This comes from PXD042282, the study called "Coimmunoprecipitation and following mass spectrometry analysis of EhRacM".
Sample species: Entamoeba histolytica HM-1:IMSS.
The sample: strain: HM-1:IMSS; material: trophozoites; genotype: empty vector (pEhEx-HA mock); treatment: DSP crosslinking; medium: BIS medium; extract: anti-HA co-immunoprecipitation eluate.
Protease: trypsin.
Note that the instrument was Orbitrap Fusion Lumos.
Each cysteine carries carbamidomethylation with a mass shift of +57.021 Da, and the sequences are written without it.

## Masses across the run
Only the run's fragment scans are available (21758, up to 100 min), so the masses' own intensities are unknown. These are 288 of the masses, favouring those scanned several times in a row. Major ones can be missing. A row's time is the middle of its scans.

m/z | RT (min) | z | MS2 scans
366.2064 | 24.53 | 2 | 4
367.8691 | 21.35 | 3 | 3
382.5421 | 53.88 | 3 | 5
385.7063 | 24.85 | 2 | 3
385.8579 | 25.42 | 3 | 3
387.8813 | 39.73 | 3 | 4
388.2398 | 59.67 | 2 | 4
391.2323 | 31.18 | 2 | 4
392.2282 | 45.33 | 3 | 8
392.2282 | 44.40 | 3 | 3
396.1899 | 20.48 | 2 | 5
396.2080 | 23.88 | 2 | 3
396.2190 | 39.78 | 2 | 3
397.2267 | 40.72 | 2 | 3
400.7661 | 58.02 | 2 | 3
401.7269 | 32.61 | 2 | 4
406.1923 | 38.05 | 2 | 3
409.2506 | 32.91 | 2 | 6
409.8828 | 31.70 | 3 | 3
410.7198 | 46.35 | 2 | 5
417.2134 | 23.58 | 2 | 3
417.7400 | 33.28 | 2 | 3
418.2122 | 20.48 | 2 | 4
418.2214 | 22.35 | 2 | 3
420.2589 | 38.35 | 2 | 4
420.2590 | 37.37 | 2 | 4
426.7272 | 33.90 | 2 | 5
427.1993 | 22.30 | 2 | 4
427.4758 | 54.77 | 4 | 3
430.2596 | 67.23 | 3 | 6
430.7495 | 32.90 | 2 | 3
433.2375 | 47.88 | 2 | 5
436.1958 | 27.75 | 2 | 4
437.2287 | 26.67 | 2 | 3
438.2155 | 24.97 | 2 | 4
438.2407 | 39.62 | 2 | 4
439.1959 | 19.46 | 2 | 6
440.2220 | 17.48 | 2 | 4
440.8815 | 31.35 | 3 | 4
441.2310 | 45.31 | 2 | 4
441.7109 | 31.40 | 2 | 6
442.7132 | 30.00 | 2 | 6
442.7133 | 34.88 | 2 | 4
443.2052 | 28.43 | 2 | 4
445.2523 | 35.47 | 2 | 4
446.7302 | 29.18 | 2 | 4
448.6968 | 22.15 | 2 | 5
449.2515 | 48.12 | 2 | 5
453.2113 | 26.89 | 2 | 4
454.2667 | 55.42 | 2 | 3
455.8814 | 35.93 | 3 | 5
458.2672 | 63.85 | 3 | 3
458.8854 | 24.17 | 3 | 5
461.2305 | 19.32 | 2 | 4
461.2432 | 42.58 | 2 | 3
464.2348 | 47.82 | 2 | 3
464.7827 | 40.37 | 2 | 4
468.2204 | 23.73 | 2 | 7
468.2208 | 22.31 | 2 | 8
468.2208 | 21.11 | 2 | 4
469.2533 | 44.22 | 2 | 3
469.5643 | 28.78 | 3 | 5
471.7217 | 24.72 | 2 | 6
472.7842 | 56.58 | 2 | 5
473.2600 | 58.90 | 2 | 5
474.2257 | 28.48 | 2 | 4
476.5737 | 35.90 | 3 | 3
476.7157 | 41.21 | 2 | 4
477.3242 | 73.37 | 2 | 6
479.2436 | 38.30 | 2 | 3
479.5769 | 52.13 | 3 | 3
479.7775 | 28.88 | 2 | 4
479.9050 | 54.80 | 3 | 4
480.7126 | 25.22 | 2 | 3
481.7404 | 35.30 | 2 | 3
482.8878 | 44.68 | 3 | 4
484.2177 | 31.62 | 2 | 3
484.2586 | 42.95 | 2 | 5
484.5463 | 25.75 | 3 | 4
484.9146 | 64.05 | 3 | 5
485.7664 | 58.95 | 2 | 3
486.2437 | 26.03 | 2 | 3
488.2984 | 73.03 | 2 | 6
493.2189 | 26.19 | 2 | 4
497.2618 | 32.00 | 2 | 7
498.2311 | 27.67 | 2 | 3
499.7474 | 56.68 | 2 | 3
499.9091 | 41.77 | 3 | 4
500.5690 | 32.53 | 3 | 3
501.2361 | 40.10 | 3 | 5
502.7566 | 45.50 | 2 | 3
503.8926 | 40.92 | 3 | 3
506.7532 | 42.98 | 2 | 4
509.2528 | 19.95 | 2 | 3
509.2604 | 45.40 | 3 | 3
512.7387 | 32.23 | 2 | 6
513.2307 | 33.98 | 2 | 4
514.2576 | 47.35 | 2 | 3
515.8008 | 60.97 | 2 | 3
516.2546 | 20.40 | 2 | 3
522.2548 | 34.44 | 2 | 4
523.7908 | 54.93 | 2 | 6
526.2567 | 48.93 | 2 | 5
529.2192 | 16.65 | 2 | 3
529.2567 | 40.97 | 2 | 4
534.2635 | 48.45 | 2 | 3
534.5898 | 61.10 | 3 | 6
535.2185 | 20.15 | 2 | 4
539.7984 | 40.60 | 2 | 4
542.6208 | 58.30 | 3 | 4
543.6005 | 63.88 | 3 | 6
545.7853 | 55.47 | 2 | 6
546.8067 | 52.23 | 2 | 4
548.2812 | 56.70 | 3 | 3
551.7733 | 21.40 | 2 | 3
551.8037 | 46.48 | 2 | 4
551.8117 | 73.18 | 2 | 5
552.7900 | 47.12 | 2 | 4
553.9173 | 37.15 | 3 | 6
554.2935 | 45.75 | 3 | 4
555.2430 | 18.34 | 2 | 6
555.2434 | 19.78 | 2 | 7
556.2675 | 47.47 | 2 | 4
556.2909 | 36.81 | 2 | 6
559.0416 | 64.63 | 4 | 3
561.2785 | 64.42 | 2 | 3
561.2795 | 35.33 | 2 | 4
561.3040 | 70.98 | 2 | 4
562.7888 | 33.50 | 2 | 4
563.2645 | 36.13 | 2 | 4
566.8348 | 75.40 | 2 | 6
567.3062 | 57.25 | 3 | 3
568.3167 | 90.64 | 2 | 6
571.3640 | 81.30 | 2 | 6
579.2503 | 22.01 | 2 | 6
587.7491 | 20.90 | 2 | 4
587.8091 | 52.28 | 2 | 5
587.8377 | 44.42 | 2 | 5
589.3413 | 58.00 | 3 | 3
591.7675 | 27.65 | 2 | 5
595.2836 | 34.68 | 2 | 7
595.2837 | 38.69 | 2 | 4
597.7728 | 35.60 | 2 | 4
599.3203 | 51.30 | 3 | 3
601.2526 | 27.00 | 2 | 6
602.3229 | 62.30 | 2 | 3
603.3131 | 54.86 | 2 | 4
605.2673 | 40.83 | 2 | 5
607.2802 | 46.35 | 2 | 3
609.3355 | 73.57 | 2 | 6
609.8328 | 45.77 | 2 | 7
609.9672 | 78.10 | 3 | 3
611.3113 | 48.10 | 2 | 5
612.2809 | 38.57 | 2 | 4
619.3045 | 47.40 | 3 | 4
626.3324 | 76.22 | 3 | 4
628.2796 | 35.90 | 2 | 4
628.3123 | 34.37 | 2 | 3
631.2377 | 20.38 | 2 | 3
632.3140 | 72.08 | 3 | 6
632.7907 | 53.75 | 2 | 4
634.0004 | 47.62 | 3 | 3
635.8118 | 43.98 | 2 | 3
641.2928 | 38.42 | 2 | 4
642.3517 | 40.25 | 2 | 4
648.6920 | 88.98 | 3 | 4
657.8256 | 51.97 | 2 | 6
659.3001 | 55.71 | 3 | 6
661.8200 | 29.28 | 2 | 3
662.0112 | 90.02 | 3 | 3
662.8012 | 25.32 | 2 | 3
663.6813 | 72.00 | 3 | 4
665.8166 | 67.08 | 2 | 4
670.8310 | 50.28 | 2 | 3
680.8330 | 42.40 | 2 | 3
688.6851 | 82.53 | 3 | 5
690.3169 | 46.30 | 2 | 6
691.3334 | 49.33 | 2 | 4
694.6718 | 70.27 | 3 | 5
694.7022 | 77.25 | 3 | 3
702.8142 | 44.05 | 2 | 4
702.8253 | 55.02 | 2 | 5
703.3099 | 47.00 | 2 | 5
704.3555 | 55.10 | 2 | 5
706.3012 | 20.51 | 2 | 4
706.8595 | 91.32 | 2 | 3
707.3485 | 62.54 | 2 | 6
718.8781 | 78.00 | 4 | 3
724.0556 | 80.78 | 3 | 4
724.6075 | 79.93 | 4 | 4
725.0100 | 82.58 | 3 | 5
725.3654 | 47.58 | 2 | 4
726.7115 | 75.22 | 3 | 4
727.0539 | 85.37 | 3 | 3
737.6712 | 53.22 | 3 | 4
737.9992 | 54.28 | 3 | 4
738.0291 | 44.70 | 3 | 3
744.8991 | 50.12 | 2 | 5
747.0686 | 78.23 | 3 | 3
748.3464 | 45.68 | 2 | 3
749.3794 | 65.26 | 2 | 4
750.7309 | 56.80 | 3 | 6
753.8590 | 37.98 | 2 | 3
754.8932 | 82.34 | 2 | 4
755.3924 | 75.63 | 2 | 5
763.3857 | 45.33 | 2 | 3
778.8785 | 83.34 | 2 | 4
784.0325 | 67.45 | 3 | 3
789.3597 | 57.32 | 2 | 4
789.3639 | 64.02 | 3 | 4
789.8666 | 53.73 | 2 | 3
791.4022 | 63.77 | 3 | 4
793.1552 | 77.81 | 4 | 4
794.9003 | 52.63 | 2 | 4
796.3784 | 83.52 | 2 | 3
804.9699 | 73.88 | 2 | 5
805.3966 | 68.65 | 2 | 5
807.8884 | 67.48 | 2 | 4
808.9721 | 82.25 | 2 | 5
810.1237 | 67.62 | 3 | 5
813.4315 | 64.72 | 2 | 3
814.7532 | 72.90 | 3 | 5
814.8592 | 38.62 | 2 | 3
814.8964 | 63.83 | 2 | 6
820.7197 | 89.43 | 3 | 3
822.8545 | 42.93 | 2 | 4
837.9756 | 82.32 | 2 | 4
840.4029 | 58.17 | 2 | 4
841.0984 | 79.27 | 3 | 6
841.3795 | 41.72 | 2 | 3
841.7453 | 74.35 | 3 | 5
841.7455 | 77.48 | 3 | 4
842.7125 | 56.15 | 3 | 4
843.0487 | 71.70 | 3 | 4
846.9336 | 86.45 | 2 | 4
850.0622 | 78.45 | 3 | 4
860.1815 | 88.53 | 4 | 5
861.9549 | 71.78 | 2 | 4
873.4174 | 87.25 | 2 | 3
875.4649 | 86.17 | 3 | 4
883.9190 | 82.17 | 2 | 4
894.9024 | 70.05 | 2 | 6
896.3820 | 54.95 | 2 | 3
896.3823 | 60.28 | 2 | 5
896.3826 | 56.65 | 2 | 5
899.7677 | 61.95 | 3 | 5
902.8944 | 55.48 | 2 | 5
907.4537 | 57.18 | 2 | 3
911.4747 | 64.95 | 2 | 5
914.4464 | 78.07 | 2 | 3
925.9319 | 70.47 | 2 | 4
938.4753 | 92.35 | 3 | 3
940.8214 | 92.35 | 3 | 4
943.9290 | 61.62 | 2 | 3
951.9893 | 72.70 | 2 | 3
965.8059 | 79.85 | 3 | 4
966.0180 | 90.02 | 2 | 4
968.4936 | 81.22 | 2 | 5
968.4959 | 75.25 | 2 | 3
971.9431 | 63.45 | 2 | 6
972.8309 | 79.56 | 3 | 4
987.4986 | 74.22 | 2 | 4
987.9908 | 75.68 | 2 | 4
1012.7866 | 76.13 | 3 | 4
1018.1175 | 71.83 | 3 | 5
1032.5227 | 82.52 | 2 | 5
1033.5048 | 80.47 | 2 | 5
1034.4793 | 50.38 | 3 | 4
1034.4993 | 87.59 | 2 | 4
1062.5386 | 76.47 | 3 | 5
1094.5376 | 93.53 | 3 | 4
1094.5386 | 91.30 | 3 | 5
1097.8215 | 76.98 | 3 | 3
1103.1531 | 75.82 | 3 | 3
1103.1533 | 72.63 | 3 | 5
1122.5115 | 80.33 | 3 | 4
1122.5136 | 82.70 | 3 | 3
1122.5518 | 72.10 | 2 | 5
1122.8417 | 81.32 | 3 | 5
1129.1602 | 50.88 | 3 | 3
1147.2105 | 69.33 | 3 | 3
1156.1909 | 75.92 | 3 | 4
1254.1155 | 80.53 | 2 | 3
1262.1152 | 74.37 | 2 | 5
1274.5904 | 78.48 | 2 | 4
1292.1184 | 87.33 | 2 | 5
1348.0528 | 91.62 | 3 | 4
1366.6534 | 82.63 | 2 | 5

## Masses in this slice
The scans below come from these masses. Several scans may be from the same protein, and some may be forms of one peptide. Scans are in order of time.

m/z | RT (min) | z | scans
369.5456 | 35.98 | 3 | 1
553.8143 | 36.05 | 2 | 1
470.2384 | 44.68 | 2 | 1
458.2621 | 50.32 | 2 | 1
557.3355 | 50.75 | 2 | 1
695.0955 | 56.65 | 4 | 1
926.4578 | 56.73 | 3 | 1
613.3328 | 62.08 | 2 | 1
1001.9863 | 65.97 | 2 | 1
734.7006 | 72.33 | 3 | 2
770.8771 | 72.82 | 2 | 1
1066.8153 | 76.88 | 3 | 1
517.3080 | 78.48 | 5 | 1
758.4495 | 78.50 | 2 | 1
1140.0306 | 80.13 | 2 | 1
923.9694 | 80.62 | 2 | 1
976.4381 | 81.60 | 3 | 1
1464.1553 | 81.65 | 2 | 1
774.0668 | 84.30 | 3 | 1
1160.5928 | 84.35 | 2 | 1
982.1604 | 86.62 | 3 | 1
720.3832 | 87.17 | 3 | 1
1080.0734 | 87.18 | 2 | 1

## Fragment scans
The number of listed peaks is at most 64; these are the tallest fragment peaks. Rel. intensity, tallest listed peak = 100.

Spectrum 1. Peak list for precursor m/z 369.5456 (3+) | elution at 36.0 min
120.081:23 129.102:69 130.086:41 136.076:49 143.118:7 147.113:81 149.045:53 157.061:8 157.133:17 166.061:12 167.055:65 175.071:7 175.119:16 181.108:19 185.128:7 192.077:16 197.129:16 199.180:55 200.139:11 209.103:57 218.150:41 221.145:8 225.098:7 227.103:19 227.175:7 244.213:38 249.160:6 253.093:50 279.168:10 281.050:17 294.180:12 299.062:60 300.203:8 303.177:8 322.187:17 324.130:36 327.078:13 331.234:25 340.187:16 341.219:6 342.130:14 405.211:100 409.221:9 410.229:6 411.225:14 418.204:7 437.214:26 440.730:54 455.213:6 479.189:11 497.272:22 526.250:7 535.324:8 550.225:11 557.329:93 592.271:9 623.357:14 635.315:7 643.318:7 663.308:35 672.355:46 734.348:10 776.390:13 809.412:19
Best hit: LLAHDPELAK
Match confidence: high
Source protein: AP complex subunit beta (EHI_023600, A0A8U0WPZ3)
What each peak is: y1-H2O+ (129.102), y1-NH3+ (130.086), y1+ (147.113), a2+ (199.180), y2-H2O+ (200.139), y2+ (218.150), b2+ (227.175), y5++ (279.168), int(LAH) (322.187), int(AHD) (324.130), y3+ (331.234), int(PEL) (340.187), int(DPE) (342.130), y7++ (405.211), int(PELA) (411.225), int(LAHD) (437.214), y8++ (440.730), int(DPEL) (455.213), int(HDPE) (479.189), y9++ (497.272), y5+ (557.329), y6+ (672.355), b7+ (776.390), y7+ (809.412)

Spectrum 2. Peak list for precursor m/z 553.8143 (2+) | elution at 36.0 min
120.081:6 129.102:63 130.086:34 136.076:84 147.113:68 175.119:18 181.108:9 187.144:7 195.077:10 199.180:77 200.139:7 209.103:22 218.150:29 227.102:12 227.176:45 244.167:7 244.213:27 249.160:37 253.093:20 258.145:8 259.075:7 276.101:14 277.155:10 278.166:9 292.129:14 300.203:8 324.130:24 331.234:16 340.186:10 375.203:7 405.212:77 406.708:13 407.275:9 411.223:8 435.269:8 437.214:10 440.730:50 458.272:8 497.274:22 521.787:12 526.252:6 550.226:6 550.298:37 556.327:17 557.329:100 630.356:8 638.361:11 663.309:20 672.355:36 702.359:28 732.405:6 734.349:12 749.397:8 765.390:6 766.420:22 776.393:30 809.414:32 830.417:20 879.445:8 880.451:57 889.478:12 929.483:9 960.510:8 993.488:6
The same neutral mass as scan 1, in a different charge state and at about the same time. Recurring here: scan 1's y2+, y3+, y5+, y6+, y7+, y7++, y8++ and y9++.
Best hit: LLAHDPELAK
Match confidence: high
Source protein: AP complex subunit beta (EHI_023600, A0A8U0WPZ3)
What each peak is: y1-H2O+ (129.102), y1-NH3+ (130.086), y1+ (147.113), int(AH-CO) (181.108), a2+ (199.180), y2-H2O+ (200.139), int(AH) (209.103), y2+ (218.150), int(PE) (227.102), b2+ (227.176), int(HD) (253.093), int(AHD) (324.130), y3+ (331.234), int(PEL) (340.186), y7++ (405.212), a4+ (407.275), int(PELA) (411.223), b4+ (435.269), int(LAHD) (437.214), y8++ (440.730), y9++ (497.274), b5+ (550.298), y5+ (557.329), y6+ (672.355), b7+ (776.393), y7+ (809.414), y8+ (880.451), b8+ (889.478), b9+ (960.510)

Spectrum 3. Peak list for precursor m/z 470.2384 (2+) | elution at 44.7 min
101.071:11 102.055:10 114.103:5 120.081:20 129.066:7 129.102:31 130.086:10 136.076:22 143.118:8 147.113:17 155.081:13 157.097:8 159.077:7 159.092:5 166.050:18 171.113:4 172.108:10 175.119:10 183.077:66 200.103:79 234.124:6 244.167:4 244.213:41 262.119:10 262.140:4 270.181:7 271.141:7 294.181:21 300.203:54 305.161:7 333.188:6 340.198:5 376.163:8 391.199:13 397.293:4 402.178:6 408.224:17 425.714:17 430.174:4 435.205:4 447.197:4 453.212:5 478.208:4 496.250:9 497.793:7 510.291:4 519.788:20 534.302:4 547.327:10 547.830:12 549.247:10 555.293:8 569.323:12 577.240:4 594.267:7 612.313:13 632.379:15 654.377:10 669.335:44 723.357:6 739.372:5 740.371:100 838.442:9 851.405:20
Best hit: AQAGGFNFK
Match confidence: high
Source protein: AP complex subunit beta (EHI_023600, A0A8U0WPZ3)
What each peak is: imm(Q) (101.071), imm(F) (120.081), int(AG) (129.066), y1-H2O+ (129.102), y1-NH3+ (130.086), y1+ (147.113), a2+ (172.108), b2-NH3+ (183.077), b2+ (200.103), int(FN-CO) (234.124), int(FN) (262.119), b3+ (271.141), y2+ (294.181), int(GGFN) (376.163), y3-NH3+ (391.199), y3+ (408.224), y4+ (555.293), y5+ (612.313), y6+ (669.335), y7+ (740.371), y8-NH3+ (851.405)

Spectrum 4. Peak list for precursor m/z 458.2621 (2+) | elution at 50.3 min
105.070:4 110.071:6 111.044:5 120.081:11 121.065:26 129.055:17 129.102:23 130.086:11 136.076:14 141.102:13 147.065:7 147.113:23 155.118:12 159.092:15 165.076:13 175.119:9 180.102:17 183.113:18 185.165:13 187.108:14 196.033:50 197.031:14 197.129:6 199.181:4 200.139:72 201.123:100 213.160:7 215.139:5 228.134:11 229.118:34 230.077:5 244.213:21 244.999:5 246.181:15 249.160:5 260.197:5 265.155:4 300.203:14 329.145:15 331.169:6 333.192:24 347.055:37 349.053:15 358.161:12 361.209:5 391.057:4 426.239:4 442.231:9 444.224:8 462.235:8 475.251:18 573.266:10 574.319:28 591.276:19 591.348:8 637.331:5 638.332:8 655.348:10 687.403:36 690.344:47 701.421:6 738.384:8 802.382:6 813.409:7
Best hit: DLLVNDVK
Match confidence: high
Source protein: AP complex subunit beta (EHI_023600, A0A8U0WPZ3)
What each peak is: y1-H2O+ (129.102), y1-NH3+ (130.086), y1+ (147.113), a2+ (201.123), b2+ (229.118), y2+ (246.181), int(VND) (329.145), y3+ (361.209), int(LVND) (442.231), y4+ (475.251), y5+ (574.319), y6+ (687.403)

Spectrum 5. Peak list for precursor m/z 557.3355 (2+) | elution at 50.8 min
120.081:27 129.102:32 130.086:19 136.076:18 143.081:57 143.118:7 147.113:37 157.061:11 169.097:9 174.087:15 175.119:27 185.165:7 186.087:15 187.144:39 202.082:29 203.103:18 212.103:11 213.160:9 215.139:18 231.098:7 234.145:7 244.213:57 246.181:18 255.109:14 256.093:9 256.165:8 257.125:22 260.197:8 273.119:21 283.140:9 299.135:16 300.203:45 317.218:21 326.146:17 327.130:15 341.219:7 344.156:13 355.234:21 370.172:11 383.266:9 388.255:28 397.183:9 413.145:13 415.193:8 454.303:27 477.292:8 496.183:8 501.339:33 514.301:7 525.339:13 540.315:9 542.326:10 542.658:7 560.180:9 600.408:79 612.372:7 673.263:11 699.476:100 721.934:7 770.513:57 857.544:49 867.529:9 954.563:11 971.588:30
Best hit: AANSAVVLAAVK
Match confidence: high
Source protein: AP complex subunit beta (EHI_023600, A0A8U0WPZ3)
What each peak is: y1-H2O+ (129.102), y1-NH3+ (130.086), b2+ (143.081), y1+ (147.113), int(NS-CO) (174.087), int(VL-CO) (185.165), int(AN) (186.087), int(NS) (202.082), int(VL) (213.160), y2+ (246.181), int(ANS-H2O) (255.109), int(LAA) (256.165), b3+ (257.125), int(ANS) (273.119), y3+ (317.218), b4-H2O+ (326.146), b4-NH3+ (327.130), b4+ (344.156), int(VLAA) (355.234), int(AVVL) (383.266), y4+ (388.255), b5-H2O+ (397.183), b5+ (415.193), y10-H2O++ (477.292), y5+ (501.339), y6+ (600.408), y7+ (699.476), y8+ (770.513), y9+ (857.544), y10-NH3+ (954.563), y10+ (971.588)

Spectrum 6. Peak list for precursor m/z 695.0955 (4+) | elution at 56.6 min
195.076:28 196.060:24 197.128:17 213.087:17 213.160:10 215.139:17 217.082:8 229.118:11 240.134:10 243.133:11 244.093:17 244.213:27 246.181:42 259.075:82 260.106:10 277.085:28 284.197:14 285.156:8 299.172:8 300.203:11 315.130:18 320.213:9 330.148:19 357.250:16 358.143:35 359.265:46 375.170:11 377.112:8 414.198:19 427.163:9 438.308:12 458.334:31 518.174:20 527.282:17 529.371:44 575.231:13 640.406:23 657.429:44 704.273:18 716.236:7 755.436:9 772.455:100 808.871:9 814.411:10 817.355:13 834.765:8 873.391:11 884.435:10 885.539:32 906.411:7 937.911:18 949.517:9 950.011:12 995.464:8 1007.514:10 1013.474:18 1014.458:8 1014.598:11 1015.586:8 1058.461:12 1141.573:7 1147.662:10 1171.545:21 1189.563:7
Best hit: EM[+15.9949]VCSEKPVIKDDSEELDQAVLVK
Match confidence: fairly high
Source protein: AP complex subunit beta (EHI_023600, A0A8U0WPZ3)
What each peak is: int(PV) (197.128), b2-CH4SO+ (213.087), int(VI) (213.160), int(EL-CO) (215.139), int(SE) (217.082), int(LD) (229.118), int(EL) (243.133), int(DQ) (244.093), y2+ (246.181), b2-H2O+ (259.075), int(VC) (260.106), b2+ (277.085), int(AVL) (284.197), int(QAV) (299.172), int(DQA) (315.130), b3-H2O+ (358.143), y3+ (359.265), int(CSE) (377.112), int(DQAV) (414.198), int(KPVI) (438.308), y4+ (458.334), b4-H2O+ (518.174), y5+ (529.371), y6-NH3+ (640.406), y6+ (657.429), y7-NH3+ (755.436), y7+ (772.455), b14-H2O++ (808.871), b15-H2O++ (873.391), y8+ (885.539), b16-H2O++ (937.911), y17++ (949.517), y17++ M+1 (950.011), b9-H2O+ (1058.461), b10-H2O+ (1171.545), b10+ (1189.563)

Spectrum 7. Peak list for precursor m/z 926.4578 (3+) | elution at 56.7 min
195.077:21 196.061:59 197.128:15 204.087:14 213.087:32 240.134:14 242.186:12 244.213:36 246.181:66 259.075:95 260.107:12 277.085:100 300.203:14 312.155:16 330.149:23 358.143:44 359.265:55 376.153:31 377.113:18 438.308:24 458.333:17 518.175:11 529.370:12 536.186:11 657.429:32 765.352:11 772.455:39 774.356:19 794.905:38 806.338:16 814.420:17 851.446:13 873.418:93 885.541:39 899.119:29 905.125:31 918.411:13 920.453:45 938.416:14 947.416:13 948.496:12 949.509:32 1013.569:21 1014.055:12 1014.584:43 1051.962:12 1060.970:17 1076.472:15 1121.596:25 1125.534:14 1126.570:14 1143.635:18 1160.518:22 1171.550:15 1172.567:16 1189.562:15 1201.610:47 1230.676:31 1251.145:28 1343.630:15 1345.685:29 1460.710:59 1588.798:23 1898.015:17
Same neutral mass as scan 6, at another charge and at about the same time. Shared peaks include scan 6's y2+, y3+, y4+, y5+, y6+, y7+, y8+ and y17++.
Best hit: EM[+15.9949]VCSEKPVIKDDSEELDQAVLVK
Match confidence: high
Source protein: AP complex subunit beta (EHI_023600, A0A8U0WPZ3)
What each peak is: int(PV) (197.128), b2-CH4SO+ (213.087), int(IK) (242.186), y2+ (246.181), b2-H2O+ (259.075), int(VC) (260.107), b2+ (277.085), b3-CH4SO+ (312.155), b3-H2O+ (358.143), y3+ (359.265), b3+ (376.153), int(CSE) (377.113), int(KPVI) (438.308), y4+ (458.333), b4-H2O+ (518.175), y5+ (529.370), b4+ (536.186), y6+ (657.429), b13-H2O++ (765.352), y7+ (772.455), b13++ (774.356), y14++ (794.905), y15++ (851.446), y8+ (885.541), prec-CH4SO+++ (905.125), prec-H2O+++ (920.453), y17++ (949.509), y9+ (1014.584), b18-H2O++ (1051.962), b18++ (1060.970), b9+ (1076.472), y20++ (1121.596), y10+ (1143.635), b20++ (1160.518), b10-H2O+ (1171.550), b10+ (1189.562), y21++ (1201.610), y22++ (1251.145), y12+ (1345.685), y13+ (1460.710), y14+ (1588.798), y17+ (1898.015)

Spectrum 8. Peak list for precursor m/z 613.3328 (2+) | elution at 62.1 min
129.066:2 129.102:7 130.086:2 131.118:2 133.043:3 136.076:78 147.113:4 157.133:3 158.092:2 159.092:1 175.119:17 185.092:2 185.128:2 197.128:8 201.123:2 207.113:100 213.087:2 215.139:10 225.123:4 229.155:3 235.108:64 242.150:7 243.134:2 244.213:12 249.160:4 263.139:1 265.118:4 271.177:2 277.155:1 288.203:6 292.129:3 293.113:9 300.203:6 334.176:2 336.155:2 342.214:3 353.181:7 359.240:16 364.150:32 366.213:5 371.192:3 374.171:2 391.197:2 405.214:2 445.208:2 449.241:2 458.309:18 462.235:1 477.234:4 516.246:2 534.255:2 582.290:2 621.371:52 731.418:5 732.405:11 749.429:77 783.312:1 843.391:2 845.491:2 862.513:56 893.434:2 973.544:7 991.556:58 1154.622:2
Best hit: AYEIQYVALR
Match confidence: high
Source protein: AP complex subunit beta (EHI_023600, A0A8U0WPZ3)
What each peak is: imm(Y) (136.076), int(AL-CO) (157.133), y1-NH3+ (158.092), y1+ (175.119), int(AL) (185.128), a2+ (207.113), int(EI-CO) (215.139), int(EI-H2O) (225.123), b2+ (235.108), int(IQ) (242.150), int(EI) (243.134), int(YV) (263.139), int(YE-CO) (265.118), y2-NH3+ (271.177), y2+ (288.203), int(QY) (292.129), int(YE) (293.113), int(YVA) (334.176), a3+ (336.155), y3-NH3+ (342.214), int(EIQ-H2O) (353.181), y3+ (359.240), b3+ (364.150), int(EIQ) (371.192), int(QYV) (391.197), int(IQY) (405.214), a4+ (449.241), y4+ (458.309), int(QYVA) (462.235), b4+ (477.234), int(YEIQ) (534.255), y5+ (621.371), y6-NH3+ (732.405), y6+ (749.429), y7-NH3+ (845.491), y7+ (862.513), y8-H2O+ (973.544), y8+ (991.556), y9+ (1154.622)

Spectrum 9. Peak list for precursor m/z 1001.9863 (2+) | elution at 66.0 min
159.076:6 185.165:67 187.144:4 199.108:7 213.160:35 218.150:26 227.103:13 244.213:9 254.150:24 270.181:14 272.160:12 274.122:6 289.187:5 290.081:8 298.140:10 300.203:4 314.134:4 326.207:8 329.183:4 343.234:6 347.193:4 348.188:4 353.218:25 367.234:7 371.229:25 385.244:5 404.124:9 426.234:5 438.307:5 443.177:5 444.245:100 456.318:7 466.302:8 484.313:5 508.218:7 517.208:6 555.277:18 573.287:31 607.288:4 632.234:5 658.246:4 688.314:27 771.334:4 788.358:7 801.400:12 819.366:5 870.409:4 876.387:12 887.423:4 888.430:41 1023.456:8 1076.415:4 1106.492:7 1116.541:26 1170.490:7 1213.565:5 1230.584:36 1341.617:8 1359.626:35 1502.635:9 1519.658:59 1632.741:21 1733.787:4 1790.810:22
Best hit: VIGTLCENLDSLDEPEAK
Match confidence: high
Source protein: AP complex subunit beta (EHI_023600, A0A8U0WPZ3)
What each peak is: int(GT) (159.076), a2+ (185.165), int(EP-CO) (199.108), b2+ (213.160), y2+ (218.150), int(EP) (227.103), int(IGT-H2O) (254.150), b3+ (270.181), int(IGT) (272.160), int(LC) (274.122), int(CE) (290.081), int(PEA) (298.140), y3-H2O+ (329.183), a4+ (343.234), y3+ (347.193), b4-H2O+ (353.218), b4+ (371.229), int(IGTL) (385.244), int(CEN) (404.124), y4-H2O+ (426.234), y4+ (444.245), a5+ (456.318), b5-H2O+ (466.302), b5+ (484.313), int(LCEN) (517.208), y5-H2O+ (555.277), y5+ (573.287), y11-NH3++ (607.288), y6+ (688.314), y7+ (801.400), b8-NH3+ (870.409), b8+ (887.423), y8+ (888.430), y10+ (1116.541), y11-NH3+ (1213.565), y11+ (1230.584), y12-H2O+ (1341.617), y12+ (1359.626), y13-NH3+ (1502.635), y13+ (1519.658), y14+ (1632.741), y15+ (1733.787), y16+ (1790.810)

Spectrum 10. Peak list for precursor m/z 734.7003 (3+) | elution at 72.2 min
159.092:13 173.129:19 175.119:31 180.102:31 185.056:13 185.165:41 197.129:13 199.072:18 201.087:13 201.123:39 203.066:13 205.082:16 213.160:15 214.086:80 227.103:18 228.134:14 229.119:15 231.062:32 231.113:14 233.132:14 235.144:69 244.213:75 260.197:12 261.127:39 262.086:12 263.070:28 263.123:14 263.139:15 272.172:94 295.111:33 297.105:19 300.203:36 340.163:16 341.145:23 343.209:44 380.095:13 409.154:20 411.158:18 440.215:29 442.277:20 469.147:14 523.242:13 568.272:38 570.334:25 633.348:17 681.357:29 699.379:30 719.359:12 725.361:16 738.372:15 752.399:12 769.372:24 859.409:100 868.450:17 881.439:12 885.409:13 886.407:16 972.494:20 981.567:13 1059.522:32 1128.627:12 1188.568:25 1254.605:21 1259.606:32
Best hit: YVPENVQIAESICEQVAPR
Match confidence: high
Source protein: AP complex subunit beta (EHI_023600, A0A8U0WPZ3)
What each peak is: y1+ (175.119), a2+ (235.144), b2+ (263.139), y2+ (272.172), int(PEN) (341.145), y3+ (343.209), int(VPEN) (440.215), y4+ (442.277), int(PENVQ) (568.272), y5+ (570.334), int(PENVQI) (681.357), y6+ (699.379), y7+ (859.409), y8+ (972.494), y9+ (1059.522), y10+ (1188.568), y11+ (1259.606)

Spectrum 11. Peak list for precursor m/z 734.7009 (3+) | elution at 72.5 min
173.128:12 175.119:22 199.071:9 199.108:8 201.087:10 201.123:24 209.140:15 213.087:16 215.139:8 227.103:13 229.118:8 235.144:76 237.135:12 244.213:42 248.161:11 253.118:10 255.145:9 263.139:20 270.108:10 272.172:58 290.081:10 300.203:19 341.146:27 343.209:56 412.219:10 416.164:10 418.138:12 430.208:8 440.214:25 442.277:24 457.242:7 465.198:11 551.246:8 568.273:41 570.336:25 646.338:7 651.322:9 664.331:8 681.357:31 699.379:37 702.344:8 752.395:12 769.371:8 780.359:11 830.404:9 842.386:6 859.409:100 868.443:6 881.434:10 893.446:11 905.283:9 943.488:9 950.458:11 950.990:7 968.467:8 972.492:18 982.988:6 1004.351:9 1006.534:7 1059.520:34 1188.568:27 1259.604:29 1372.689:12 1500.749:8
Same precursor as scan 10 and at about the same time. Shared peaks include that scan's y4+, y5+, y6+, y7+, y8+, y9+, y10+ and y11+.
Best hit: YVPENVQIAESICEQVAPR
Match confidence: high
Source protein: AP complex subunit beta (EHI_023600, A0A8U0WPZ3)
What each peak is: int(SI-CO) (173.128), y1+ (175.119), int(PE-CO) (199.108), int(AE) (201.087), int(SI) (201.123), int(PE) (227.103), a2+ (235.144), y2-NH3+ (255.145), b2+ (263.139), y2+ (272.172), int(CE) (290.081), int(PEN) (341.146), y3+ (343.209), int(CEQ) (418.138), y7++ (430.208), int(VPEN) (440.214), y4+ (442.277), int(PENVQ) (568.273), y5+ (570.336), int(PENVQI) (681.357), y6+ (699.379), b6+ (702.344), b7+ (830.404), y7-NH3+ (842.386), y7+ (859.409), b8+ (943.488), y8+ (972.492), y9+ (1059.520), y10+ (1188.568), y11+ (1259.604), y12+ (1372.689), y13+ (1500.749)

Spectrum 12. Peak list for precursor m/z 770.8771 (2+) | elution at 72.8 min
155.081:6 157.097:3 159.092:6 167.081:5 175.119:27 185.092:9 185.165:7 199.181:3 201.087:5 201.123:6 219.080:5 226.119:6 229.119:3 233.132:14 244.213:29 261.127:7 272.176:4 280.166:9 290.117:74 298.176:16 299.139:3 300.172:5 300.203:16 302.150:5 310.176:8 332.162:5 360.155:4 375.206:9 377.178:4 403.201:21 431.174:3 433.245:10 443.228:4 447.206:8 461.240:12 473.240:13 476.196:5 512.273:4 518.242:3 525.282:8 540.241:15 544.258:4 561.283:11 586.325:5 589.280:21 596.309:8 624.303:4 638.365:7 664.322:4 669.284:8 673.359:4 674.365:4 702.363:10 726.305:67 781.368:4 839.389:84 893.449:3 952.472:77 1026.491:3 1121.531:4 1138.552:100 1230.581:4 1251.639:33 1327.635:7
Best hit: AAM[+15.9949]IWIIGEYSDR
Match confidence: high
Source protein: AP complex subunit beta (EHI_023600, A0A8U0WPZ3)
What each peak is: imm(W) (159.092), y1+ (175.119), int(AM[+15.9949]) (219.080), b3-CH4SO+ (226.119), int(M[+15.9949]I-CO) (233.132), int(M[+15.9949]I) (261.127), int(IW-CO) (272.176), b3+ (290.117), int(IW) (300.172), int(AM[+15.9949]I) (332.162), y3-NH3+ (360.155), a4+ (375.206), y3+ (377.178), b4+ (403.201), int(M[+15.9949]IW) (447.206), int(AM[+15.9949]IW) (518.242), b5-CH4SO+ (525.282), y4+ (540.241), a5+ (561.283), b5+ (589.280), b6-CH4SO+ (638.365), y5+ (669.284), a6+ (674.365), b6+ (702.363), y6+ (726.305), y7+ (839.389), y8+ (952.472), y9-NH3+ (1121.531), y9+ (1138.552), y10+ (1251.639)

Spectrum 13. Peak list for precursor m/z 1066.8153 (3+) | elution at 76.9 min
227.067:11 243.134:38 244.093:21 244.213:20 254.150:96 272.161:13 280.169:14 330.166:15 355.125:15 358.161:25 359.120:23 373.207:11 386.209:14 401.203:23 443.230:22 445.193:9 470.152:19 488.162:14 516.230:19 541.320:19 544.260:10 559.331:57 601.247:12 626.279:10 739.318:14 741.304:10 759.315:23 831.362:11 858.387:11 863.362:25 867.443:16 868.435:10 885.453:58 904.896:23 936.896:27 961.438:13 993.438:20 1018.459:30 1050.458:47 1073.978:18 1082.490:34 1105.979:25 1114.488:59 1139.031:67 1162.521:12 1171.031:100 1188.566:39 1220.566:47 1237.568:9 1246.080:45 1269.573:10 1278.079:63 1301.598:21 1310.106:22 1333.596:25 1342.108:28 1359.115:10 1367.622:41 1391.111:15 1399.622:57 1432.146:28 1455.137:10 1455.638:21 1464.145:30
Best hit: ASLEDQDVLQNLFTM[+15.9949]CTESDNPDLRDR
Match confidence: high
Source protein: AP complex subunit beta (EHI_023600, A0A8U0WPZ3)
What each peak is: int(LE) (243.134), int(DQ) (244.093), b3-H2O+ (254.150), b3+ (272.161), y4++ (280.169), int(SLE) (330.166), int(LED) (358.161), int(DQD) (359.120), a4+ (373.207), y6++ (386.209), b4+ (401.203), y7++ (443.230), int(SLED) (445.193), int(EDQD) (488.162), b5+ (516.230), y4-H2O+ (541.320), y9++ (544.260), y4+ (559.331), b6-H2O+ (626.279), y12++ (739.318), b7-H2O+ (741.304), b7+ (759.315), y14-CH4SO++ (831.362), b8+ (858.387), y14++ (863.362), y7-H2O+ (867.443), y7-NH3+ (868.435), y7+ (885.453), y15-CH4SO++ (904.896), y15++ (936.896), y16-CH4SO++ (961.438), y16++ (993.438), y17-CH4SO++ (1018.459), y17++ (1050.458), b10-NH3+ (1082.490), y18-NH3++ (1105.979), y18++ (1114.488), y19-CH4SO++ (1139.031), y19-NH3++ (1162.521), y19++ (1171.031), y20-CH4SO++ (1188.566), y20++ (1220.566), y21-CH4SO++ (1246.080), y21-NH3++ (1269.573), y21++ (1278.079), y22-CH4SO++ (1310.106), y22-NH3++ (1333.596), y22++ (1342.108), y23-CH4SO++ (1367.622), y23-NH3++ (1391.111), y23++ (1399.622), y24-CH4SO++ (1432.146), b25++ (1455.137), y24-NH3++ (1455.638), y24++ (1464.145)

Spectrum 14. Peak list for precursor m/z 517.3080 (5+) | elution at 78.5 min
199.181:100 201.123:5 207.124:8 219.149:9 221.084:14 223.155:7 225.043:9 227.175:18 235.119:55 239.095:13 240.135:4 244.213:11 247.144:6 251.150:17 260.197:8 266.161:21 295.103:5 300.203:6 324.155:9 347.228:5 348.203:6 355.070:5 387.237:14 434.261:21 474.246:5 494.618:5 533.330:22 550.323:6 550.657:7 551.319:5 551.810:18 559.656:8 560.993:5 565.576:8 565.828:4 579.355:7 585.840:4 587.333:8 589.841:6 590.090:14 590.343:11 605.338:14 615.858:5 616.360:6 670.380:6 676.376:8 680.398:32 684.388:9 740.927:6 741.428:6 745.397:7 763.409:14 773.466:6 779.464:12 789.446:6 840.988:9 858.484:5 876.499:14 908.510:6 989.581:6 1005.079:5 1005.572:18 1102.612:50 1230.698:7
Best hit: LIPHIGSLASLLHKPPEVFVSSLK
Match confidence: high
Source protein: AP complex subunit beta (EHI_023600, A0A8U0WPZ3)
What each peak is: a2+ (199.181), int(SL) (201.123), int(PH-CO) (207.124), int(VF-CO) (219.149), int(HI-CO) (223.155), b2+ (227.175), int(PH) (235.119), int(VF) (247.144), int(HI) (251.150), y2+ (260.197), int(HK) (266.161), int(PPE) (324.155), y3+ (347.228), int(IPH) (348.203), y4+ (434.261), y5+ (533.330), y10++ (551.810), y15+++ (560.993), int(PHIGSL) (605.338), y11++ (615.858), y11++ M+1 (616.360), y19+++ (670.380), y6+ (680.398), y12++ (684.388), y13++ (740.927), y13++ M+1 (741.428), y7+ (779.464), y15++ (840.988), y16++ (876.499), y8+ (908.510), b10+ (989.581), y19++ (1005.079), y9+ (1005.572), y10+ (1102.612), y11+ (1230.698)

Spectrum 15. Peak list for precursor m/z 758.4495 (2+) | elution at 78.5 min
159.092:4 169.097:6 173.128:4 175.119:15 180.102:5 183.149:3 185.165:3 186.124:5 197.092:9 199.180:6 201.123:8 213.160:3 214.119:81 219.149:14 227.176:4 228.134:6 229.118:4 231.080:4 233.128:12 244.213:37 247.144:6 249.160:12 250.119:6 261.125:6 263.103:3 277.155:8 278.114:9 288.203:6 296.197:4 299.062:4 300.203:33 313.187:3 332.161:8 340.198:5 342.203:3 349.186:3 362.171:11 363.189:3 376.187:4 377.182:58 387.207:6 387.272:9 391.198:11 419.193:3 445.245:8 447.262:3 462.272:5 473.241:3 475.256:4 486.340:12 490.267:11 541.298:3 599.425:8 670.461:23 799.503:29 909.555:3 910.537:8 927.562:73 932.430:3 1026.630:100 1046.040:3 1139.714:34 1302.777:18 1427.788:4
Best hit: VNYIVQEAIVVIR
Match confidence: high
Source protein: AP complex subunit beta (EHI_023600, A0A8U0WPZ3)
What each peak is: y1+ (175.119), int(IV-CO) (185.165), a2+ (186.124), b2-NH3+ (197.092), int(IV) (213.160), b2+ (214.119), int(VQ) (228.134), int(YI-CO) (249.160), int(NY-CO) (250.119), int(YI) (277.155), int(NY) (278.114), y2+ (288.203), a3+ (349.186), b3+ (377.182), y3+ (387.272), int(NYI) (391.198), a4+ (462.272), b4-NH3+ (473.241), y4+ (486.340), b4+ (490.267), y5+ (599.425), y6+ (670.461), y7+ (799.503), y8-H2O+ (909.555), y8-NH3+ (910.537), y8+ (927.562), y9+ (1026.630), y10+ (1139.714), y11+ (1302.777)

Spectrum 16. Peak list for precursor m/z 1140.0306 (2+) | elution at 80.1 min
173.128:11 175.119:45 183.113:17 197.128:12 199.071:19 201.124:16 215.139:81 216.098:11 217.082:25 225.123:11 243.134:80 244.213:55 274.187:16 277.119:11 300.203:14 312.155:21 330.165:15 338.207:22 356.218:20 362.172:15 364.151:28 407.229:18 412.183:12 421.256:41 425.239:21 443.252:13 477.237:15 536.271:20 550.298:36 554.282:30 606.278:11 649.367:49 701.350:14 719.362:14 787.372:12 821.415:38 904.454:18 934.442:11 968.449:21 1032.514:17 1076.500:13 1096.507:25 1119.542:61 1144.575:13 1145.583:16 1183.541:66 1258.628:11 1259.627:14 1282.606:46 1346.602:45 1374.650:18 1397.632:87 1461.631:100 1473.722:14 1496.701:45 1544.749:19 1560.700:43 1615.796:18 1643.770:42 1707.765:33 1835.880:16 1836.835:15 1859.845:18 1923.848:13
Best hit: EILSEFVDYSQM[+15.9949]GDVEFVR
Match confidence: high
Source protein: AP complex subunit beta (EHI_023600, A0A8U0WPZ3)
What each peak is: int(LS-CO) (173.128), y1+ (175.119), int(LS-H2O) (183.113), int(SE-H2O) (199.071), int(LS) (201.124), a2+ (215.139), int(SQ) (216.098), int(SE) (217.082), b2-H2O+ (225.123), b2+ (243.134), y2+ (274.187), int(EF) (277.119), int(LSE-H2O) (312.155), int(LSE) (330.165), b3-H2O+ (338.207), b3+ (356.218), int(FVD) (362.172), int(SEF) (364.151), y3+ (421.256), b4-H2O+ (425.239), b4+ (443.252), int(LSEF) (477.237), y4+ (550.298), b5-H2O+ (554.282), y5+ (649.367), b6-H2O+ (701.350), b6+ (719.362), y7+ (821.415), y8-CH4SO+ (904.454), y8+ (968.449), y9-CH4SO+ (1032.514), y10-CH4SO+ (1119.542), b10+ (1183.541), y11-CH4SO+ (1282.606), y11+ (1346.602), y12-CH4SO+ (1397.632), y12+ (1461.631), y13-CH4SO+ (1496.701), y13+ (1560.700), y14-CH4SO+ (1643.770), y14+ (1707.765), y16-CH4SO+ (1859.845), y16+ (1923.848)

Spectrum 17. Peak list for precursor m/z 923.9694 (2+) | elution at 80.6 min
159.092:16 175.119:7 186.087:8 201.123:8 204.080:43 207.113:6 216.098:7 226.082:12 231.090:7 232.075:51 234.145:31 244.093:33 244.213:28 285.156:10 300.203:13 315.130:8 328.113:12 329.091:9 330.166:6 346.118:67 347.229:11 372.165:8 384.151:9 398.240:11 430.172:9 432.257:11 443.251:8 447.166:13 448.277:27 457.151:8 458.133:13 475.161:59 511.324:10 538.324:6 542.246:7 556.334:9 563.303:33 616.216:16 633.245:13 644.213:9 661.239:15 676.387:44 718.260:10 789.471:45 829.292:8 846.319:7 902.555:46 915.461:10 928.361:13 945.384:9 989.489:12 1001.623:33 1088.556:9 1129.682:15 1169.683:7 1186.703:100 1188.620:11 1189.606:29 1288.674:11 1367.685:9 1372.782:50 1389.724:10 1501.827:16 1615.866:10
Best hit: CANEWGQVIILDTISK
Match confidence: high
Source protein: AP complex subunit beta (EHI_023600, A0A8U0WPZ3)
What each peak is: imm(W) (159.092), int(AN) (186.087), int(IS) (201.123), a2+ (204.080), int(NE-CO) (216.098), int(NE-H2O) (226.082), b2+ (232.075), y2+ (234.145), int(NE) (244.093), int(GQV) (285.156), int(ANE) (315.130), b3-NH3+ (329.091), int(LDT) (330.166), b3+ (346.118), y3+ (347.229), int(WGQ) (372.165), int(GQVI) (398.240), int(NEW) (430.172), int(ILDT) (443.251), a4+ (447.166), y4+ (448.277), b4-H2O+ (457.151), b4-NH3+ (458.133), b4+ (475.161), y10-H2O++ (556.334), y5+ (563.303), a5+ (633.245), b5-NH3+ (644.213), b5+ (661.239), y6+ (676.387), b6+ (718.260), y7+ (789.471), b7-NH3+ (829.292), b7+ (846.319), y8+ (902.555), prec-NH3++ (915.461), b8-NH3+ (928.361), b8+ (945.384), y9+ (1001.623), y10+ (1129.682), y11-NH3+ (1169.683), y11+ (1186.703), y12+ (1372.782), y13+ (1501.827), y14+ (1615.866)

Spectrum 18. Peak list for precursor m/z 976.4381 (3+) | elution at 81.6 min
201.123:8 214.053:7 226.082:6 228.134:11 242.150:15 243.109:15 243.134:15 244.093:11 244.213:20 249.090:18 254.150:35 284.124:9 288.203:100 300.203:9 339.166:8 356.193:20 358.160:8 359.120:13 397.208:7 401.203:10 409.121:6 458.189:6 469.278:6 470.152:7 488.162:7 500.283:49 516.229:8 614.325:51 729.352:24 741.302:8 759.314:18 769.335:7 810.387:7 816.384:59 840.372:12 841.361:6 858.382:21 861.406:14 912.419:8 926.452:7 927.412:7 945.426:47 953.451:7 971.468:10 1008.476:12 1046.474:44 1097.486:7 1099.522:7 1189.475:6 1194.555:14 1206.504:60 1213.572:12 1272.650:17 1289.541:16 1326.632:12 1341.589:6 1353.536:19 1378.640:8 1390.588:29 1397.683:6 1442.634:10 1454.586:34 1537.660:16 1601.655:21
Compared with scan 13, this peptide measures about 271.13 Da lighter. The peaks in common include scan 13's b4+, b5+, b7+ and b8+. Moved by the same mass: scan 13's y4+ to 288.203 (y2+ here), y7+ to 614.325 (y5+ here).
Best hit: ASLEDQDVLQNLFTM[+15.9949]CTESDNPDLR
Match confidence: high
Source protein: AP complex subunit beta (EHI_023600, A0A8U0WPZ3)
What each peak is: int(SL) (201.123), int(NL) (228.134), int(LQ) (242.150), int(QN) (243.109), int(LE) (243.134), int(DQ) (244.093), int(TM[+15.9949]) (249.090), b3-H2O+ (254.150), y2+ (288.203), int(LQN) (356.193), int(LED) (358.160), int(DQD) (359.120), b4+ (401.203), int(TM[+15.9949]C) (409.121), int(DQDV) (458.189), int(LQNL) (469.278), int(EDQD) (488.162), y4+ (500.283), b5+ (516.229), y5+ (614.325), y6+ (729.352), b7-H2O+ (741.302), b7+ (759.314), y7+ (816.384), b8-H2O+ (840.372), b8-NH3+ (841.361), b8+ (858.382), y8-H2O+ (927.412), y8+ (945.426), b9-H2O+ (953.451), b9+ (971.468), y9+ (1046.474), b10+ (1099.522), y10-NH3+ (1189.475), y10+ (1206.504), b11+ (1213.572), y11-CH4SO+ (1289.541), y11+ (1353.536), y12-CH4SO+ (1390.588), y12+ (1454.586), y13-CH4SO+ (1537.660), y13+ (1601.655)
Apparently also in the isolation window: GPELLTM[+15.9949]WFGESEANVR (2+), giving b3+ (284.124), b4+ (397.208), y8+ (861.406), y9+ (1008.476), y10+ (1194.555), y11+ (1341.589), y12+ (1442.634)

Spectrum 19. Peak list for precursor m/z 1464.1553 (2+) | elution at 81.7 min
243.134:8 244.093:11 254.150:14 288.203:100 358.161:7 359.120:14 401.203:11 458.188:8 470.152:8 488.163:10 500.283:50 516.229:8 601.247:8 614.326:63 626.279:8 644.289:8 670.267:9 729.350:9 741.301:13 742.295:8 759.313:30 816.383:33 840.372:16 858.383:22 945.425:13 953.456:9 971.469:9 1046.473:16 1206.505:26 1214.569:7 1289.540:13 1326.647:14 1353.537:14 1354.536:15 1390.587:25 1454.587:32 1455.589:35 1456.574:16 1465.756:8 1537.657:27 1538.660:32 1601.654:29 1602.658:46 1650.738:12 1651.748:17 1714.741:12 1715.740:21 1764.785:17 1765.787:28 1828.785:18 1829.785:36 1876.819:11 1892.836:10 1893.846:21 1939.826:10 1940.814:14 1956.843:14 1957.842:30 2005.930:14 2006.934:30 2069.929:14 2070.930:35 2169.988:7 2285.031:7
The same neutral mass as scan 18, at another charge and at about the same time. Recurring here: scan 18's y6+, y7+, y8+, y9+, y10+, y11+, y12+ and y13+.
Best hit: ASLEDQDVLQNLFTM[+15.9949]CTESDNPDLR
Match confidence: high
Source protein: AP complex subunit beta (EHI_023600, A0A8U0WPZ3)
What each peak is: int(LE) (243.134), int(DQ) (244.093), b3-H2O+ (254.150), y2+ (288.203), int(LED) (358.161), int(DQD) (359.120), b4+ (401.203), int(DQDV) (458.188), int(EDQD) (488.163), y4+ (500.283), b5+ (516.229), y5+ (614.326), b6-H2O+ (626.279), b6+ (644.289), y6+ (729.350), b7-H2O+ (741.301), b7-NH3+ (742.295), b7+ (759.313), y7+ (816.383), b8-H2O+ (840.372), b8+ (858.383), y8+ (945.425), b9-H2O+ (953.456), b9+ (971.469), y9+ (1046.473), y10+ (1206.505), y11-CH4SO+ (1289.540), b12+ (1326.647), y11+ (1353.537), y11+ M+1 (1354.536), y12-CH4SO+ (1390.587), y12+ (1454.587), y12+ M+1 (1455.589), y13-CH4SO+ (1537.657), y13-CH4SO+ M+1 (1538.660), y13+ (1601.654), y13+ M+1 (1602.658), y14-CH4SO+ (1650.738), y14-CH4SO+ M+1 (1651.748), y14+ (1714.741), y14+ M+1 (1715.740), y15-CH4SO+ (1764.785), y15-CH4SO+ M+1 (1765.787), y15+ (1828.785), y15+ M+1 (1829.785), y16-CH4SO+ (1892.836), y16-CH4SO+ M+1 (1893.846), y16-NH3+ (1939.826), y16-NH3+ M+1 (1940.814), y16+ (1956.843), y16+ M+1 (1957.842), y17-CH4SO+ (2005.930), y17-CH4SO+ M+1 (2006.934), y17+ (2069.929)

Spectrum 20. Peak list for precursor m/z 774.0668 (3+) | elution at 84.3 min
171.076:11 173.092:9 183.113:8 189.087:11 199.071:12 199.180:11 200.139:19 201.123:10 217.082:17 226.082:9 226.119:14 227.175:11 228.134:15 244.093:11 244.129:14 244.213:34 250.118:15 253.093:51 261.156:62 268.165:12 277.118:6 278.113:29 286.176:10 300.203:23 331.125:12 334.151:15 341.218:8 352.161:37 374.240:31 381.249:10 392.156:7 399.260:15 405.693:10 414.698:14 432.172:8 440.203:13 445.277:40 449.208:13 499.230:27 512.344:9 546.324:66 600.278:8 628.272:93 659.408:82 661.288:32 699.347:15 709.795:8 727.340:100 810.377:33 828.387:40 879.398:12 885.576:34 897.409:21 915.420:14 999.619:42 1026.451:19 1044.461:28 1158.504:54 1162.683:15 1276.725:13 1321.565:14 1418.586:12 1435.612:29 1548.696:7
Best hit: HDVFEVTSENYNILLTALNK
Match confidence: high
Source protein: AP complex subunit beta (EHI_023600, A0A8U0WPZ3)
What each peak is: int(TS-H2O) (171.076), int(TA) (173.092), int(VT-H2O) (183.113), int(TS) (189.087), int(SE-H2O) (199.071), int(IL-CO) (199.180), int(NI-CO) (200.139), int(VT) (201.123), int(SE) (217.082), int(EN-H2O) (226.082), int(IL) (227.175), int(NI) (228.134), int(EN) (244.093), y2-NH3+ (244.129), b4++ (250.118), b2+ (253.093), y2+ (261.156), int(LTA-H2O) (268.165), int(FE) (277.118), int(NY) (278.113), int(LTA) (286.176), int(SEN) (331.125), b3-H2O+ (334.151), int(NIL) (341.218), b3+ (352.161), y3+ (374.240), int(NYN) (392.156), int(LLTA) (399.260), b7-H2O++ (405.693), b7++ (414.698), int(TSEN) (432.172), y4+ (445.277), b8-H2O++ (449.208), b4+ (499.230), y5+ (546.324), a5+ (600.278), b5+ (628.272), y6+ (659.408), b11++ (661.288), a6+ (699.347), b12-NH3++ (709.795), b6+ (727.340), b7-H2O+ (810.377), b7+ (828.387), y8+ (885.576), b8-H2O+ (897.409), b8+ (915.420), y9+ (999.619), b9-H2O+ (1026.451), b9+ (1044.461), b10+ (1158.504), y10+ (1162.683), y11+ (1276.725), b11+ (1321.565), b12-NH3+ (1418.586), b12+ (1435.612), b13+ (1548.696)

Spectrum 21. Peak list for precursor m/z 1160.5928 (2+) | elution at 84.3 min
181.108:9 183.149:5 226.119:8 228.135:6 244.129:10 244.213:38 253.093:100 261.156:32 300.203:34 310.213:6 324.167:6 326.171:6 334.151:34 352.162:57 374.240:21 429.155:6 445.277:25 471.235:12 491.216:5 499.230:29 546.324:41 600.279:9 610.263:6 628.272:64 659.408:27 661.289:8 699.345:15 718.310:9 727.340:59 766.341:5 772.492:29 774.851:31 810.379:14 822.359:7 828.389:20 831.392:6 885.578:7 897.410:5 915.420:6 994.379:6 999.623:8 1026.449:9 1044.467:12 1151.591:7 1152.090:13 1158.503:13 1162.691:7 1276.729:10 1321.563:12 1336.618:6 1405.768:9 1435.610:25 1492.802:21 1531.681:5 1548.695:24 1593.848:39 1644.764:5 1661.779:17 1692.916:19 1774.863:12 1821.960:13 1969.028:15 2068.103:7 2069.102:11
Same neutral mass as scan 20, in a different charge state and at about the same time. Shared peaks include scan 20's y3+, y4+, y5+, y6+, y8+, y9+, y10+ and y11+.
Best hit: HDVFEVTSENYNILLTALNK
Match confidence: high
Source protein: AP complex subunit beta (EHI_023600, A0A8U0WPZ3)
What each peak is: int(NI) (228.135), y2-NH3+ (244.129), b2+ (253.093), y2+ (261.156), a3+ (324.167), b3-H2O+ (334.151), b3+ (352.162), y3+ (374.240), y4+ (445.277), a4+ (471.235), int(DVFE) (491.216), b4+ (499.230), y5+ (546.324), a5+ (600.279), b5-H2O+ (610.263), b5+ (628.272), y6+ (659.408), b11++ (661.289), a6+ (699.345), b12++ (718.310), b6+ (727.340), b13-NH3++ (766.341), y7+ (772.492), b13++ (774.851), b7-H2O+ (810.379), b7+ (828.389), b14++ (831.392), y8+ (885.578), b8-H2O+ (897.410), b8+ (915.420), y9+ (999.623), b9-H2O+ (1026.449), b9+ (1044.467), prec-H2O++ (1151.591), prec-NH3++ (1152.090), b10+ (1158.503), y10+ (1162.691), y11+ (1276.729), b11+ (1321.563), y12+ (1405.768), b12+ (1435.610), y13+ (1492.802), b13-NH3+ (1531.681), b13+ (1548.695), y14+ (1593.848), b14-NH3+ (1644.764), b14+ (1661.779), y15+ (1692.916), b15+ (1774.863), y16+ (1821.960), y17+ (1969.028), y18+ (2068.103), y18+ M+1 (2069.102)

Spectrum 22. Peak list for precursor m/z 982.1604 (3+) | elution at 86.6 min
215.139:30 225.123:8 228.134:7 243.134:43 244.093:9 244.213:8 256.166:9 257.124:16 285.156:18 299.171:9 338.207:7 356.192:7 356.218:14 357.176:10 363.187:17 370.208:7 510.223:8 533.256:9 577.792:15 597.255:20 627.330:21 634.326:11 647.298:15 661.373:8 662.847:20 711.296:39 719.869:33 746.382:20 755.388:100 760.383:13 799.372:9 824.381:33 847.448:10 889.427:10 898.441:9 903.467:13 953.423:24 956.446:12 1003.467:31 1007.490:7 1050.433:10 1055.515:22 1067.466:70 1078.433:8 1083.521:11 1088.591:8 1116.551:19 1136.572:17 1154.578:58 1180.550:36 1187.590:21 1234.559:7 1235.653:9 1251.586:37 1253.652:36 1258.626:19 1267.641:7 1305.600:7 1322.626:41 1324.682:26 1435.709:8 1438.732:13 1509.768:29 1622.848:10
Best hit: ELIFDSNHVVVANALAALNEINSM[+15.9949]SEK
Match confidence: high
Source protein: AP complex subunit beta (EHI_023600, A0A8U0WPZ3)
What each peak is: a2+ (215.139), b2-H2O+ (225.123), int(LN) (228.134), b2+ (243.134), int(NE) (244.093), int(ALA) (256.166), int(ANA) (257.124), int(VAN) (285.156), int(NAL) (299.171), b3-H2O+ (338.207), int(VANA) (356.192), b3+ (356.218), int(LNE) (357.176), y3+ (363.187), int(ANAL) (370.208), y4+ (510.223), y5-CH4SO+ (533.256), b10++ (577.792), y5+ (597.255), b11++ (627.330), y6-CH4SO+ (647.298), b12++ (662.847), y6+ (711.296), b13++ (719.869), b14-H2O++ (746.382), b14++ (755.388), y7-CH4SO+ (760.383), y7+ (824.381), b16++ (847.448), y8-CH4SO+ (889.427), y8+ (953.423), b8+ (956.446), y9-CH4SO+ (1003.467), y9-NH3+ (1050.433), b9+ (1055.515), y9+ (1067.466), y10-CH4SO+ (1116.551), b10-H2O+ (1136.572), b10+ (1154.578), y10+ (1180.550), y11-CH4SO+ (1187.590), y11-NH3+ (1234.559), y11+ (1251.586), b11+ (1253.652), y12-CH4SO+ (1258.626), y12-NH3+ (1305.600), y12+ (1322.626), b12+ (1324.682), y13+ (1435.709), b13+ (1438.732), b14+ (1509.768), b15+ (1622.848)

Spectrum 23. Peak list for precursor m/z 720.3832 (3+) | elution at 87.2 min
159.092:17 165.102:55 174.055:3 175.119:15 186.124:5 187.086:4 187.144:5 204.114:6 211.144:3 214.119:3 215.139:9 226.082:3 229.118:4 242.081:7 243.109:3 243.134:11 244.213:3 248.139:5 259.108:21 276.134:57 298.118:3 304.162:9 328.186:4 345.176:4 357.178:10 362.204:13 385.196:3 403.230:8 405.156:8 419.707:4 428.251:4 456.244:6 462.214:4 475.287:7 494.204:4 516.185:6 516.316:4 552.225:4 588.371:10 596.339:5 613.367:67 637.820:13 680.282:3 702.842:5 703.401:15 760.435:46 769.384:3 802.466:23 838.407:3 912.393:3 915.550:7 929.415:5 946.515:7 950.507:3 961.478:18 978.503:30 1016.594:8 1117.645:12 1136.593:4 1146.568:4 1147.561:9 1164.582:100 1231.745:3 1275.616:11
Best hit: LENVANQCITTLVDLINTK
Match confidence: high
Source protein: AP complex subunit beta (EHI_023600, A0A8U0WPZ3)
What each peak is: a2+ (215.139), b2+ (243.134), y3-NH3+ (345.176), b3+ (357.178), y3+ (362.204), a4+ (428.251), b4+ (456.244), y4+ (475.287), y5+ (588.371), y6+ (703.401), b7+ (769.384), y7+ (802.466), b8-NH3+ (912.393), y8+ (915.550), b8+ (929.415), y9+ (1016.594), y10+ (1117.645)

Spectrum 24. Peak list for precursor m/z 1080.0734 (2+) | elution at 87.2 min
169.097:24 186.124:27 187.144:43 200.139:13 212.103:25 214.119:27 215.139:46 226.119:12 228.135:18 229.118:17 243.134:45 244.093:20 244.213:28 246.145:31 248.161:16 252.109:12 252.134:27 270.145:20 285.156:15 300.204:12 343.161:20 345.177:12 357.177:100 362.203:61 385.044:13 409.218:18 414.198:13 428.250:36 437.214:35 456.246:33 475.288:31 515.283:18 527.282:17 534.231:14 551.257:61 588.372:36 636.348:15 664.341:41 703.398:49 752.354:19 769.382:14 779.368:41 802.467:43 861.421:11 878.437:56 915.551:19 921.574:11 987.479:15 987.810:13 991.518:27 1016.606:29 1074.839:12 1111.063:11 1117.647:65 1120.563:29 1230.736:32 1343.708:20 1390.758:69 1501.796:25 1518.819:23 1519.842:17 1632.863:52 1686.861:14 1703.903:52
The same neutral mass as scan 23, in a different charge state and at about the same time. Shared peaks include that scan's y3+, y4+, y5+, y6+, y7+, y8+, y9+ and y10+.
Best hit: LENVANQCITTLVDLINTK
Match confidence: high
Source protein: AP complex subunit beta (EHI_023600, A0A8U0WPZ3)
What each peak is: int(NV-CO) (186.124), int(IN-CO) (200.139), int(NV) (214.119), a2+ (215.139), int(IN) (228.135), int(DL) (229.118), b2+ (243.134), int(EN) (244.093), y2+ (248.161), int(NVA) (285.156), int(ENV) (343.161), y3-NH3+ (345.177), b3+ (357.177), y3+ (362.203), int(ENVA) (414.198), a4+ (428.250), b4+ (456.246), y4+ (475.288), b5+ (527.282), y5+ (588.372), y6+ (703.398), b7-NH3+ (752.354), b7+ (769.382), y7+ (802.467), y8+ (915.551), y9+ (1016.606), y10+ (1117.647), y11+ (1230.736), y12+ (1390.758), y13-NH3+ (1501.796), y13+ (1518.819), y14+ (1632.863), y15-NH3+ (1686.861), y15+ (1703.903)

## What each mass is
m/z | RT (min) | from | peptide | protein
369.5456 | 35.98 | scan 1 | LLAHDPELAK | AP complex subunit beta (A0A8U0WPZ3)
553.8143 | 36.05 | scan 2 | LLAHDPELAK | AP complex subunit beta (A0A8U0WPZ3)
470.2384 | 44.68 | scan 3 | AQAGGFNFK | AP complex subunit beta (A0A8U0WPZ3)
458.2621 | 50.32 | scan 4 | DLLVNDVK | AP complex subunit beta (A0A8U0WPZ3)
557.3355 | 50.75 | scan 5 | AANSAVVLAAVK | AP complex subunit beta (A0A8U0WPZ3)
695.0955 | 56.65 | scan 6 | EM[+15.9949]VCSEKPVIKDDSEELDQAVLVK | AP complex subunit beta (A0A8U0WPZ3)
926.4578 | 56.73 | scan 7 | EM[+15.9949]VCSEKPVIKDDSEELDQAVLVK | AP complex subunit beta (A0A8U0WPZ3)
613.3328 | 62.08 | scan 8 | AYEIQYVALR | AP complex subunit beta (A0A8U0WPZ3)
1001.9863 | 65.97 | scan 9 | VIGTLCENLDSLDEPEAK | AP complex subunit beta (A0A8U0WPZ3)
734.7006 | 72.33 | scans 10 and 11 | YVPENVQIAESICEQVAPR | AP complex subunit beta (A0A8U0WPZ3)
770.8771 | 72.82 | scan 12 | AAM[+15.9949]IWIIGEYSDR | AP complex subunit beta (A0A8U0WPZ3)
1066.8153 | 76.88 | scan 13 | ASLEDQDVLQNLFTM[+15.9949]CTESDNPDLRDR | AP complex subunit beta (A0A8U0WPZ3)
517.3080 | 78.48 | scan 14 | LIPHIGSLASLLHKPPEVFVSSLK | AP complex subunit beta (A0A8U0WPZ3)
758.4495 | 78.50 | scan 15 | VNYIVQEAIVVIR | AP complex subunit beta (A0A8U0WPZ3)
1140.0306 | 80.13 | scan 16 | EILSEFVDYSQM[+15.9949]GDVEFVR | AP complex subunit beta (A0A8U0WPZ3)
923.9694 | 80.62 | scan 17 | CANEWGQVIILDTISK | AP complex subunit beta (A0A8U0WPZ3)
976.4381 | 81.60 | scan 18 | ASLEDQDVLQNLFTM[+15.9949]CTESDNPDLR | AP complex subunit beta (A0A8U0WPZ3)
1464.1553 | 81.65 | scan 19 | ASLEDQDVLQNLFTM[+15.9949]CTESDNPDLR | AP complex subunit beta (A0A8U0WPZ3)
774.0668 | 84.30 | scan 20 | HDVFEVTSENYNILLTALNK | AP complex subunit beta (A0A8U0WPZ3)
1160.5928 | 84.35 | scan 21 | HDVFEVTSENYNILLTALNK | AP complex subunit beta (A0A8U0WPZ3)
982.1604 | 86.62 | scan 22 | ELIFDSNHVVVANALAALNEINSM[+15.9949]SEK | AP complex subunit beta (A0A8U0WPZ3)
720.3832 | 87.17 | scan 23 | LENVANQCITTLVDLINTK | AP complex subunit beta (A0A8U0WPZ3)
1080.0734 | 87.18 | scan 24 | LENVANQCITTLVDLINTK | AP complex subunit beta (A0A8U0WPZ3)

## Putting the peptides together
- Scans 1, 2, 3, 4, 5, 6, 7, 8, 9, 10, 11, 12, 13, 14, 15, 16, 17, 18, 19, 20, 21, 22, 23 and 24: 18 peptides of AP complex subunit beta (EHI_023600, A0A8U0WPZ3). These scans cover residues 166-247, 250-261, 295-304, 315-322, 353-371, 384-415, 428-458, 495-521 and 528-594 of its 724 residues.